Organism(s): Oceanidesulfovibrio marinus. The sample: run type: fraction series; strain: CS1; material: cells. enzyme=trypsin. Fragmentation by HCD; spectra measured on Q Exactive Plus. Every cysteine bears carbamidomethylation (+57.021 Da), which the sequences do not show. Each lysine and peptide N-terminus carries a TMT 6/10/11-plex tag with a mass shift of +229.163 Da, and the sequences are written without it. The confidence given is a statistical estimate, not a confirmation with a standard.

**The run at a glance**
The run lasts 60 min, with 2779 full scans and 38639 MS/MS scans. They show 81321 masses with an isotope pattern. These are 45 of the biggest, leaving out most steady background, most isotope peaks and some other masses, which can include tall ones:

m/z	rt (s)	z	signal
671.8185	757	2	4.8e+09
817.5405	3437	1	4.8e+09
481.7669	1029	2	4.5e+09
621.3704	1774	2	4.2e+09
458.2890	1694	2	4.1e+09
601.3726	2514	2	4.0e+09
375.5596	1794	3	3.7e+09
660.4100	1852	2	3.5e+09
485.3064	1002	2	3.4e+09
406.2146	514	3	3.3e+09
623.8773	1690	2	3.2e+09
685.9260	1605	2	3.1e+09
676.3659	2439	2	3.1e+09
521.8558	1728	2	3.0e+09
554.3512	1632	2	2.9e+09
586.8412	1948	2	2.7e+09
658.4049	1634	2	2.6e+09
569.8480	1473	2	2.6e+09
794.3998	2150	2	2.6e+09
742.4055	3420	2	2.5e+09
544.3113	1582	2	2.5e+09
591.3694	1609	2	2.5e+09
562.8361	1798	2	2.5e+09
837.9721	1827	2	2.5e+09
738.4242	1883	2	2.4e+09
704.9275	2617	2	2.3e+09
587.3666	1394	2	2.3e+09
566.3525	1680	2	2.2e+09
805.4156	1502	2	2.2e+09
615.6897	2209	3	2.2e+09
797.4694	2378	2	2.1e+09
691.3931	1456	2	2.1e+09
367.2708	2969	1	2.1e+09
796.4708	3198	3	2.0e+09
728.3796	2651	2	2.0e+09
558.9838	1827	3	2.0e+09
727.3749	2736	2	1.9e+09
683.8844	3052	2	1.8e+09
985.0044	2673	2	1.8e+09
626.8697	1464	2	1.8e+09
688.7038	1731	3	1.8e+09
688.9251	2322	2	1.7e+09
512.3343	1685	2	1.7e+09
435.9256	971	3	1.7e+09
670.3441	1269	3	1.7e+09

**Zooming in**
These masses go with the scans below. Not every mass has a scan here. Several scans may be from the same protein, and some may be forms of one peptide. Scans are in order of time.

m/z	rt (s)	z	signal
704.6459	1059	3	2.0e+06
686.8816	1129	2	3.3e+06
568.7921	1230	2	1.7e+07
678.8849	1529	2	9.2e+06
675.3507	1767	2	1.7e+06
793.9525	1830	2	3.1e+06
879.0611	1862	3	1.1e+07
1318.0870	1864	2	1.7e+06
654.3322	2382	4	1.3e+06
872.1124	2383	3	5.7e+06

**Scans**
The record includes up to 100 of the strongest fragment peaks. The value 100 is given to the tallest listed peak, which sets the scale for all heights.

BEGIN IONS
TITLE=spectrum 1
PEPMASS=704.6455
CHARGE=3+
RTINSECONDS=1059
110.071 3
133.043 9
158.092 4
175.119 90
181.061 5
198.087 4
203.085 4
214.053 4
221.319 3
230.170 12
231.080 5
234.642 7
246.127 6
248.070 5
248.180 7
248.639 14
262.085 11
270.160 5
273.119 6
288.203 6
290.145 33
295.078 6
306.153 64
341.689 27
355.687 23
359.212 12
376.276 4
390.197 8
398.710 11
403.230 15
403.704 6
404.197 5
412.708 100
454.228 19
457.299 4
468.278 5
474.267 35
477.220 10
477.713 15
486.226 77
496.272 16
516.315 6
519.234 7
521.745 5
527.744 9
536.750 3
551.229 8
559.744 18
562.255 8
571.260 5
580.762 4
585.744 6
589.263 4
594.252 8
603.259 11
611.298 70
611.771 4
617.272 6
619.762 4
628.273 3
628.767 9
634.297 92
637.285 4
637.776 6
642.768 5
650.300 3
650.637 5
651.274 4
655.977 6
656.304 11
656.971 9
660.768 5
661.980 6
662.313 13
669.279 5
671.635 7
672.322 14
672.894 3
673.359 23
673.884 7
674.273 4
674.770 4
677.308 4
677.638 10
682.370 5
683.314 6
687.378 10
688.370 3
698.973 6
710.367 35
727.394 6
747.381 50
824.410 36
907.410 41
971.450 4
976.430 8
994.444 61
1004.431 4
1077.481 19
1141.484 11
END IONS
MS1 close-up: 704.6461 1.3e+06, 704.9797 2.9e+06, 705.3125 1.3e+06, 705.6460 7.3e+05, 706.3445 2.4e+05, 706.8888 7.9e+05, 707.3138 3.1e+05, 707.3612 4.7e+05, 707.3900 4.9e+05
Hits: {"EHDVNM(+15.99)M(+15.99)SCICAIDR": "very strong"}
Source protein: (Fe-S)-binding protein (DQK91_17340, A0A6P1ZEM3)
Fragment matches: 110.07 -> Imm-H, 133.04 -> Imm-C(cam), 158.09 -> y1-NH3+, 175.12 -> y1+, 230.17 -> whole tag, 248.07 -> internal SC, 248.64 -> b2++, 262.09 -> internal NM(+15.99), 273.12 -> y2-NH3+, 290.15 -> y2+, 295.08 -> internal M(+15.99)M(+15.99), 306.15 -> b3++, 355.69 -> b4++, 359.21 -> b1+, 403.23 -> y3+, 403.70 -> b5-H2O++, 404.20 -> b5-NH3++, 412.71 -> b5++, 468.28 -> a2+, 474.27 -> y4+, 477.22 -> b6-H2O++, 477.71 -> b6-NH3++, 486.23 -> b6++, 496.27 -> b2+, 551.23 -> b7-NH3++, 559.74 -> b7++, 594.25 -> b8-H2O++, 603.26 -> b8++, 611.30 -> b3+, 617.27 -> y5-NH3+, 634.30 -> y5+, 674.27 -> b9-H2O++, 674.77 -> b9-H2O++ 13C, 682.37 -> a4+, 683.31 -> precursor-CH4SO+++, 698.97 -> precursor-NH3+++, 710.37 -> b4+, 747.38 -> y6+, 824.41 -> b5+, 907.41 -> y7+, 971.45 -> b6+, 976.43 -> y8-H2O+, 994.44 -> y8+, 1077.48 -> y9-CH4SO+, 1141.48 -> y9+

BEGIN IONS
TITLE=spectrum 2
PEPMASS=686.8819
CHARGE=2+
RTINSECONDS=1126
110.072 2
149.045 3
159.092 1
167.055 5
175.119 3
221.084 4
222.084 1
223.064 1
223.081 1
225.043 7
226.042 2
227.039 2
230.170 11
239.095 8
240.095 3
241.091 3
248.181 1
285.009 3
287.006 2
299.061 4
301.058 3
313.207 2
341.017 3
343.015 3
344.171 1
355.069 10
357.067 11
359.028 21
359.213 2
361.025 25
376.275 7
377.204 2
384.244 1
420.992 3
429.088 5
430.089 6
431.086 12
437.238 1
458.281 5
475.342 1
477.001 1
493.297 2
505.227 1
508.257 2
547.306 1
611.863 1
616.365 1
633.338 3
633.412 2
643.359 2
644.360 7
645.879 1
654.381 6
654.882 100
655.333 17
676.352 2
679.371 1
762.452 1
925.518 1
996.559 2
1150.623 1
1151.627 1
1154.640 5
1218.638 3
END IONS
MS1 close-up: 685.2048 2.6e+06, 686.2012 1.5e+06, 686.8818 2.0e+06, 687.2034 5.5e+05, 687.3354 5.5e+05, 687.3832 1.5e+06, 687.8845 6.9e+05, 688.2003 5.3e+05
Hits: {"M(+15.99)AYEGTVK": "strong"}
Source protein: Cold-shock protein (DQK91_08960, A0A6P1ZIP8)
Fragment matches: 230.17 -> whole tag, 376.28 -> y1+, 377.20 -> b1+, 384.24 -> b2-CH4SO+, 475.34 -> y2+, 547.31 -> b3-CH4SO+, 633.41 -> y4+, 654.88 -> precursor-CH4SO++, 676.35 -> b4-CH4SO+, 762.45 -> y5+, 925.52 -> y6+, 996.56 -> y7+

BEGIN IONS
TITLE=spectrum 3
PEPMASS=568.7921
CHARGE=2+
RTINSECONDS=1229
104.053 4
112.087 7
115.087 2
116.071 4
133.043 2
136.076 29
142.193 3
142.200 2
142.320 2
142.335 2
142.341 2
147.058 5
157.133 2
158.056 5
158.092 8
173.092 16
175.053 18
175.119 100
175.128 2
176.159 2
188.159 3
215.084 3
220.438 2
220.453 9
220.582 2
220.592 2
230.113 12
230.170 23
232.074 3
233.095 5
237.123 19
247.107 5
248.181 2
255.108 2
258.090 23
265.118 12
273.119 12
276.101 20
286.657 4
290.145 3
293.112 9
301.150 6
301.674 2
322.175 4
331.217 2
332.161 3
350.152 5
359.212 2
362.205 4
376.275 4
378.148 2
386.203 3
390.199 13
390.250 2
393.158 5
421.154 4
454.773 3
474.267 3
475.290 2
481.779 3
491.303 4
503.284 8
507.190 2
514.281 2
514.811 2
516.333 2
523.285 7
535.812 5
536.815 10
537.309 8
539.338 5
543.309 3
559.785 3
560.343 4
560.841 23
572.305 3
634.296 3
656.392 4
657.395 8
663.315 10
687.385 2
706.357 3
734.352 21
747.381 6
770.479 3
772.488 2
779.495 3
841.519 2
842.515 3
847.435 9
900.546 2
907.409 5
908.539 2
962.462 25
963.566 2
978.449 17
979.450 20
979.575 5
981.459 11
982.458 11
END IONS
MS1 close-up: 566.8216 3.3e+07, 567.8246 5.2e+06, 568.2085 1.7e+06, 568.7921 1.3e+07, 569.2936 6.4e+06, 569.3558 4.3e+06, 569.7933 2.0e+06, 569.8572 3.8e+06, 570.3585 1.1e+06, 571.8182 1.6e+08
Compared with scan 1, this peptide measures about 975.35 Da lighter. Recurring here: that scan's y1+, y2+, y4+, y5+ and y6+.
Hits: {"CICAIDR": "very strong"}
Source protein: (Fe-S)-binding protein (DQK91_17340, A0A6P1ZEM3)
Fragment matches: 112.09 -> Imm-R-NH3, 133.04 -> Imm-C(cam), 158.09 -> y1-NH3+, 175.12 -> y1+, 230.17 -> whole tag, 273.12 -> y2-NH3+, 290.15 -> y2+, 362.21 -> a1+, 386.20 -> y3-NH3+, 390.20 -> b1+, 474.27 -> y4+, 475.29 -> a2+, 503.28 -> b2+, 559.79 -> precursor-H2O++, 634.30 -> y5+, 663.32 -> b3+, 706.36 -> a4+, 734.35 -> b4+, 747.38 -> y6+, 847.44 -> b5+, 962.46 -> b6+

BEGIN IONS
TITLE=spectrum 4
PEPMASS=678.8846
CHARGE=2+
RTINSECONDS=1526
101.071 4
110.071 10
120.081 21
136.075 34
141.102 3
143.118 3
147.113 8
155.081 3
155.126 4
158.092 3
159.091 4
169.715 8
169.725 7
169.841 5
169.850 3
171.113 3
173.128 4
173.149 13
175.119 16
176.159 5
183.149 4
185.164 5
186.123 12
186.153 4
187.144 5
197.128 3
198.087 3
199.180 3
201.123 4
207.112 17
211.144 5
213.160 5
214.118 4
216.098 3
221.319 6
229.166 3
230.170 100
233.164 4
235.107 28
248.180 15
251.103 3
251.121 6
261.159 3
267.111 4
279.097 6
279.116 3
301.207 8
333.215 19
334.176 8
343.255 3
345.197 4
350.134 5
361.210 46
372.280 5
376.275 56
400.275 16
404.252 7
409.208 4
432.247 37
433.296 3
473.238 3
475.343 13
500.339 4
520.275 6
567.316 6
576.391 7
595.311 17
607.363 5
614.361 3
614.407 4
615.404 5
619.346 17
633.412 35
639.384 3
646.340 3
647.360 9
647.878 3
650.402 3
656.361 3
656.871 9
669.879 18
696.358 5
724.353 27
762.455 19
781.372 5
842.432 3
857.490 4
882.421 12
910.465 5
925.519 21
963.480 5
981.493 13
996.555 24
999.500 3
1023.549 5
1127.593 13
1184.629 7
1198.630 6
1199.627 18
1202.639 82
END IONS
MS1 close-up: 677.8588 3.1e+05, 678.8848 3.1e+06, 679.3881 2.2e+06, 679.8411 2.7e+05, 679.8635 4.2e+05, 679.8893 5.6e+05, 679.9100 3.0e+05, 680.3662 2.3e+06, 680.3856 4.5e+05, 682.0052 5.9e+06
Compared with scan 2, this peptide measures about 15.99 Da lighter. The peaks in common include that scan's y1+, y2+, y4+, y5+, y6+ and y7+. Shifted by that mass: that scan's b1+ to 361.21.
Hits: {"MAYEGTVK": "very strong"}
Source protein: Cold-shock protein (DQK91_08960, A0A6P1ZIP8)
Fragment matches: 136.08 -> Imm-Y, 230.17 -> whole tag, 333.22 -> a1+, 350.13 -> internal YEG, 361.21 -> b1+, 376.28 -> y1+, 404.25 -> a2+, 432.25 -> b2+, 475.34 -> y2+, 567.32 -> a3+, 576.39 -> y3+, 595.31 -> b3+, 615.40 -> y4-H2O+, 633.41 -> y4+, 669.88 -> precursor-H2O++, 696.36 -> a4+, 724.35 -> b4+, 762.46 -> y5+, 781.37 -> b5+, 882.42 -> b6+, 925.52 -> y6+, 963.48 -> b7-H2O+, 981.49 -> b7+, 996.56 -> y7+

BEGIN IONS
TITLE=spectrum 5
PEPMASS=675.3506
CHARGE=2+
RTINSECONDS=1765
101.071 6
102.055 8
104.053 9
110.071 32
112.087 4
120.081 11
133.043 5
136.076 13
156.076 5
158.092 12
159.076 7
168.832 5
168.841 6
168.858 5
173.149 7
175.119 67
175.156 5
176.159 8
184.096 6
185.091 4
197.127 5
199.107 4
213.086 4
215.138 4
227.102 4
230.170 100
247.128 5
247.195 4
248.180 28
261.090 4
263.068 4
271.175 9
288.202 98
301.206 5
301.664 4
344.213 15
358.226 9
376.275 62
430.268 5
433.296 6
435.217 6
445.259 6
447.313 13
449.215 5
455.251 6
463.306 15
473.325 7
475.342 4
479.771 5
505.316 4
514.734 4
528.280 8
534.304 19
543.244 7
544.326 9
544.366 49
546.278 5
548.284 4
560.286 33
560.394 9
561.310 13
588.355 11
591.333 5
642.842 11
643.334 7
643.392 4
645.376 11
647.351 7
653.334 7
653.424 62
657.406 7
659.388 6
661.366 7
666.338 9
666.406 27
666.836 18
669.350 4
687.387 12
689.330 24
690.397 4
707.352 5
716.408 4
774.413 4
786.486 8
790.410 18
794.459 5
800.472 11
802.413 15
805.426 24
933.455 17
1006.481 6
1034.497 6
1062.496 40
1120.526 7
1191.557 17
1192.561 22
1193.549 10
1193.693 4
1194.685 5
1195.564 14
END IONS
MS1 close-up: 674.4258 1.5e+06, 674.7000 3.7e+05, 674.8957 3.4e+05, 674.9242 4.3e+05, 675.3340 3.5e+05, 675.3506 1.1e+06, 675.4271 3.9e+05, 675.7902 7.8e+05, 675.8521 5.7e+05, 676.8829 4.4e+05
Hits: {"NTDEIMEIR": "very strong"}
Source protein: (Fe-S)-binding protein (DQK91_17340, A0A6P1ZEM3)
Fragment matches: 102.06 -> Imm-E, 104.05 -> Imm-M, 112.09 -> Imm-R-NH3, 158.09 -> y1-NH3+, 175.12 -> y1+, 230.17 -> whole tag, 271.18 -> y2-NH3+, 288.20 -> y2+, 344.21 -> b1+, 445.26 -> b2+, 548.28 -> y4+, 560.29 -> b3+, 661.37 -> y5+, 666.34 -> precursor-H2O++, 666.84 -> precursor-NH3++, 689.33 -> b4+, 774.41 -> a5+, 790.41 -> y6+, 802.41 -> b5+, 933.46 -> b6+, 1006.48 -> y8+, 1034.50 -> a7+, 1062.50 -> b7+

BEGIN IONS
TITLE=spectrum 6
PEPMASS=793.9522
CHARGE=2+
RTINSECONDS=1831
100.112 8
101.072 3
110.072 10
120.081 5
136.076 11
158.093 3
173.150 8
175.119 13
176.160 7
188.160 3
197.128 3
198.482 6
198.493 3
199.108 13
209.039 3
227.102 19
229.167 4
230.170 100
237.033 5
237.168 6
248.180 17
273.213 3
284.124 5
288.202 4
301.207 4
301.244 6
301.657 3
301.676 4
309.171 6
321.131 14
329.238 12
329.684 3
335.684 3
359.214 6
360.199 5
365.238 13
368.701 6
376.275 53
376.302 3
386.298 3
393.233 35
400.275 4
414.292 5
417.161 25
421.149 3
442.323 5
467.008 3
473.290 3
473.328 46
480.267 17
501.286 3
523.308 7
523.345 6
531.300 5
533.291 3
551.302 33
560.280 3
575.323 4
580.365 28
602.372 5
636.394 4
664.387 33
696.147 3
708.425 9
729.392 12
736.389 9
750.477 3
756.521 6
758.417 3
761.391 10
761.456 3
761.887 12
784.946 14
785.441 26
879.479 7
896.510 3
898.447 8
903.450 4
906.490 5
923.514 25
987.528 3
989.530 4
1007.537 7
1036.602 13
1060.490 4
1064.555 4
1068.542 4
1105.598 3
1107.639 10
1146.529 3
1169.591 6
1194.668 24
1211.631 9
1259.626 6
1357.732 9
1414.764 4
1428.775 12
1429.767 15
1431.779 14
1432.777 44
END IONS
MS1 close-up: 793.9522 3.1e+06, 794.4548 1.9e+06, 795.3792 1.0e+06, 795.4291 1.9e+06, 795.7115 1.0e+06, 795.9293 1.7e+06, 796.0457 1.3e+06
Hits: {"YSAIQSQGFK": "very strong"}
Source protein: Cold-shock protein (DQK91_08960, A0A6P1ZIP8)
Fragment matches: 101.07 -> Imm-Q, 120.08 -> Imm-F, 136.08 -> Imm-Y, 230.17 -> whole tag, 365.24 -> a1+, 376.28 -> y1+, 393.23 -> b1+, 480.27 -> b2+, 523.31 -> a3+, 523.35 -> y2+, 533.29 -> b3-H2O+, 551.30 -> b3+, 580.37 -> y3+, 636.39 -> a4+, 664.39 -> b4+, 708.43 -> y4+, 784.95 -> precursor-H2O++, 785.44 -> precursor-NH3++, 879.48 -> b6+, 906.49 -> y6-NH3+, 923.51 -> y6+, 989.53 -> b7-H2O+, 1007.54 -> b7+, 1036.60 -> y7+, 1064.56 -> b8+, 1107.64 -> y8+, 1194.67 -> y9+, 1211.63 -> b9+

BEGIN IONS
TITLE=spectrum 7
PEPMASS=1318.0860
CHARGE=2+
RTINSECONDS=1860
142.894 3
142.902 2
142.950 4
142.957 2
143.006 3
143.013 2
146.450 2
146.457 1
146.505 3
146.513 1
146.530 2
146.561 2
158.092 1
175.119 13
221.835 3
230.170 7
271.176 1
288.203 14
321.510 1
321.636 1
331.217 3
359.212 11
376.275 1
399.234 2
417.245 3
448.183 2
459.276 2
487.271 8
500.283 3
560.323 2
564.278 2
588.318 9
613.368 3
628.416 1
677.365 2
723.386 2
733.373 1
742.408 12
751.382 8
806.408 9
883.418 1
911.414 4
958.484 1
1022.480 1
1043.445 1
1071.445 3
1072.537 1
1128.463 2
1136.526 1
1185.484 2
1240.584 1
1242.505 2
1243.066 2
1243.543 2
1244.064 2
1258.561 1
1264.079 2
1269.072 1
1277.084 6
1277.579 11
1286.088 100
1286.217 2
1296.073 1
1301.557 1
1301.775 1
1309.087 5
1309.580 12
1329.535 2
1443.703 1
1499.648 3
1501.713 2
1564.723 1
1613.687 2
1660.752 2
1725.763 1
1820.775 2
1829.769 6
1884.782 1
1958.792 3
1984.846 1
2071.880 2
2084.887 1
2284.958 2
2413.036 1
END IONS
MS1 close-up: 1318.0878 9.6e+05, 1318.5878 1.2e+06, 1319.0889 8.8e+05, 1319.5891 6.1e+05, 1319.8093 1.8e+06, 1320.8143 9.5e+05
Hits: {"EQTYCCGGGSGLNTDEIM(+15.99)EIR": "very strong"}
Source protein: (Fe-S)-binding protein (DQK91_17340, A0A6P1ZEM3)
Fragment matches: 158.09 -> y1-NH3+, 175.12 -> y1+, 230.17 -> whole tag, 271.18 -> y2-NH3+, 288.20 -> y2+, 331.22 -> a1+, 359.21 -> b1+, 399.23 -> y3-H2O+, 417.25 -> y3+, 459.28 -> a2+, 487.27 -> b2+, 500.28 -> y4-CH4SO+, 560.32 -> a3+, 564.28 -> y4+, 588.32 -> b3+, 613.37 -> y5-CH4SO+, 677.37 -> y5+, 723.39 -> a4+, 733.37 -> b4-H2O+, 742.41 -> y6-CH4SO+, 751.38 -> b4+, 806.41 -> y6+, 883.42 -> a5+, 911.41 -> b5+, 958.48 -> y8-CH4SO+, 1022.48 -> y8+, 1043.45 -> a6+, 1071.45 -> b6+, 1128.46 -> b7+, 1136.53 -> y9+, 1185.48 -> b8+, 1242.51 -> b9+, 1286.09 -> precursor-CH4SO++, 1309.09 -> precursor-H2O++, 1309.58 -> precursor-NH3++, 1329.54 -> b10+, 1443.70 -> y14-CH4SO+, 1499.65 -> b12+, 1564.72 -> y15+, 1613.69 -> b13+, 1660.75 -> y16-CH4SO+, 1820.78 -> y17-CH4SO+, 1829.77 -> b15+, 1884.78 -> y17+, 1958.79 -> b16+, 2071.88 -> b17+, 2084.89 -> y19-CH4SO+

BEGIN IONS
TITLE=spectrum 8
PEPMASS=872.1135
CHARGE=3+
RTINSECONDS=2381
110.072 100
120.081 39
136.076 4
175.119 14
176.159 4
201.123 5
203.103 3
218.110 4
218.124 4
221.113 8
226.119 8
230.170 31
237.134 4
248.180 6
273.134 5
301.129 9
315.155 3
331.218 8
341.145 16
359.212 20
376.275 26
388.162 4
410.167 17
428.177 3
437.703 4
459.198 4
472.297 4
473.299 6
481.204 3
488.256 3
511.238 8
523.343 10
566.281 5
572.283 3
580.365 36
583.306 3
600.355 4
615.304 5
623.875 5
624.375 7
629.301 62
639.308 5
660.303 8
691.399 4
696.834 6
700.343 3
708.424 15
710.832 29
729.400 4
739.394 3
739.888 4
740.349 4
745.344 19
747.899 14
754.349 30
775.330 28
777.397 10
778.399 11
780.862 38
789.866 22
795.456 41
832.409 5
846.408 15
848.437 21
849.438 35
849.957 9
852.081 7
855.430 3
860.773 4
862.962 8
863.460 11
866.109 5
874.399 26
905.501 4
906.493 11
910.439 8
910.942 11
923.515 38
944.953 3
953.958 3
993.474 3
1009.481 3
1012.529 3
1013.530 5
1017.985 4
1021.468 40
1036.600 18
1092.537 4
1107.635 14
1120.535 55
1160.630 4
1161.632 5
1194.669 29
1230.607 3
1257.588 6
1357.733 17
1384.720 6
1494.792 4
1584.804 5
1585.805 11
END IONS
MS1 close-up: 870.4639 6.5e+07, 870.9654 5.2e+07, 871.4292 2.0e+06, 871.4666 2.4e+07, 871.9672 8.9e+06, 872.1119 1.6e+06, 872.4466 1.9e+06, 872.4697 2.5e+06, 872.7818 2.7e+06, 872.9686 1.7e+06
Relative to scan 6, this peptide measures about 1027.43 Da heavier. Recurring here: scan 6's y1+, y2+, y3+, y4+, y6+, y7+, y8+ and y9+.
Hits: {"EEGDDVFVHYSAIQSQGFK": "very strong"}
Source protein: Cold-shock protein (DQK91_08960, A0A6P1ZIP8)
Fragment matches: 110.07 -> Imm-H, 120.08 -> Imm-F, 136.08 -> Imm-Y, 230.17 -> whole tag, 237.13 -> internal VH, 273.13 -> internal HY-CO, 301.13 -> internal HY, 331.22 -> a1+, 359.21 -> b1+, 376.28 -> y1+, 388.16 -> internal HYS, 459.20 -> internal HYSA, 488.26 -> b2+, 523.34 -> y2+, 580.37 -> y3+, 629.30 -> b9++, 660.30 -> b4+, 691.40 -> y4-NH3+, 708.42 -> y4+, 710.83 -> b10++, 745.34 -> b11-H2O++, 747.90 -> y11++, 754.35 -> b11++, 775.33 -> b5+, 780.86 -> b12-H2O++, 789.87 -> b12++, 795.46 -> y5+, 846.41 -> b13++, 866.11 -> precursor-H2O+++, 874.40 -> b6+, 905.50 -> y6-H2O+, 906.49 -> y6-NH3+, 910.44 -> b14++, 910.94 -> b14++ 13C, 923.52 -> y6+, 944.95 -> b15-H2O++, 953.96 -> b15++, 993.47 -> a7+, 1017.99 -> b16++, 1021.47 -> b7+, 1036.60 -> y7+, 1092.54 -> a8+, 1107.64 -> y8+, 1120.54 -> b8+, 1194.67 -> y9+, 1257.59 -> b9+, 1357.73 -> y10+, 1494.79 -> y11+

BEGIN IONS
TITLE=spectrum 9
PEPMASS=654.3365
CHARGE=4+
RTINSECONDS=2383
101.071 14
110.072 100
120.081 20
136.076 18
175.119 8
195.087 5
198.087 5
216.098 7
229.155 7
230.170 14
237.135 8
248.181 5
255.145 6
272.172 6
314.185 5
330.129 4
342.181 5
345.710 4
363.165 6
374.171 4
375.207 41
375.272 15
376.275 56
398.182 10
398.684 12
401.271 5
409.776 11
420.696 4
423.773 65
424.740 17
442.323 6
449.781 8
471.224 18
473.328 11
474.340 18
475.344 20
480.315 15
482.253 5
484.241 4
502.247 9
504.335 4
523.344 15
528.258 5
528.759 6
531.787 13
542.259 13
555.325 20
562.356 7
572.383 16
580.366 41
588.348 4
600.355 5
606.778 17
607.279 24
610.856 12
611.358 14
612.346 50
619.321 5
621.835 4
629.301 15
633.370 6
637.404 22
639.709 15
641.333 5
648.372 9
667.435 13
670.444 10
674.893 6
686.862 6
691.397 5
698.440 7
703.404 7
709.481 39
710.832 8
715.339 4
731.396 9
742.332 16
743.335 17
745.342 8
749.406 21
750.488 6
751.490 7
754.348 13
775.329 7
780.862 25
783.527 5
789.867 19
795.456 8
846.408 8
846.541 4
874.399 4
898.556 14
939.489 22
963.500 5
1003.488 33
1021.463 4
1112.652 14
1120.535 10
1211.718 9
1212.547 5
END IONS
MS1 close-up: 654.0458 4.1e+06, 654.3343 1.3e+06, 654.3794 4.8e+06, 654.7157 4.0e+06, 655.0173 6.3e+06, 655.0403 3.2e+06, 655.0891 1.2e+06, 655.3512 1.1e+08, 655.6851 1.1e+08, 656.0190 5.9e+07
The same neutral mass as scan 8, in a different charge state and at about the same time. The peaks in common include scan 8's b10++, b11++, b12++, b13++, y1+, y2+, y3+ and y5+.
Hits: {"EEGDDVFVHYSAIQSQGFK": "very strong"}
Source protein: Cold-shock protein (DQK91_08960, A0A6P1ZIP8)
Fragment matches: 101.07 -> Imm-Q, 110.07 -> Imm-H, 120.08 -> Imm-F, 136.08 -> Imm-Y, 230.17 -> whole tag, 330.13 -> internal DDV, 376.28 -> y1+, 523.34 -> y2+, 562.36 -> y3-H2O+, 580.37 -> y3+, 629.30 -> b9++, 691.40 -> y4-NH3+, 710.83 -> b10++, 745.34 -> b11-H2O++, 754.35 -> b11++, 775.33 -> b5+, 780.86 -> b12-H2O++, 789.87 -> b12++, 795.46 -> y5+, 846.41 -> b13++, 874.40 -> b6+, 1021.46 -> b7+, 1120.54 -> b8+
Likely also present: LVPVAHLPTGEPIM(+15.99)SR [z=3] - 175.12 -> y1+, 442.32 -> b2+, 619.32 -> y5+, 709.48 -> b5+, 846.54 -> b6+, 1003.49 -> y9+

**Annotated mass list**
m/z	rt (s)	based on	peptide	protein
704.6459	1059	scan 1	EHDVNM(+15.99)M(+15.99)SCICAIDR	(Fe-S)-binding protein (A0A6P1ZEM3)
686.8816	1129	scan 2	M(+15.99)AYEGTVK	Cold-shock protein (A0A6P1ZIP8)
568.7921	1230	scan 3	CICAIDR	(Fe-S)-binding protein (A0A6P1ZEM3)
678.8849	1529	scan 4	MAYEGTVK	Cold-shock protein (A0A6P1ZIP8)
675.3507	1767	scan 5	NTDEIMEIR	(Fe-S)-binding protein (A0A6P1ZEM3)
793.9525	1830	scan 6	YSAIQSQGFK	Cold-shock protein (A0A6P1ZIP8)
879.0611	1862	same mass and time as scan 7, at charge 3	EQTYCCGGGSGLNTDEIM(+15.99)EIR	(Fe-S)-binding protein (A0A6P1ZEM3)
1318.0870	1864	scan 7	EQTYCCGGGSGLNTDEIM(+15.99)EIR	(Fe-S)-binding protein (A0A6P1ZEM3)
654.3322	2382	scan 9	EEGDDVFVHYSAIQSQGFK	Cold-shock protein (A0A6P1ZIP8)
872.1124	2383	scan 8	EEGDDVFVHYSAIQSQGFK	Cold-shock protein (A0A6P1ZIP8)

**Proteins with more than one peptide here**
- Scans 1, 3, 5 and 7: 4 peptides of (Fe-S)-binding protein (DQK91_17340, A0A6P1ZEM3). These scans cover residues 434-454 and 471-485 of its 535 residues.
- Scans 2, 4, 6, 8 and 9: 3 peptides of Cold-shock protein (DQK91_08960, A0A6P1ZIP8). These scans cover residues 1-8 and 22-40 of its 67 residues.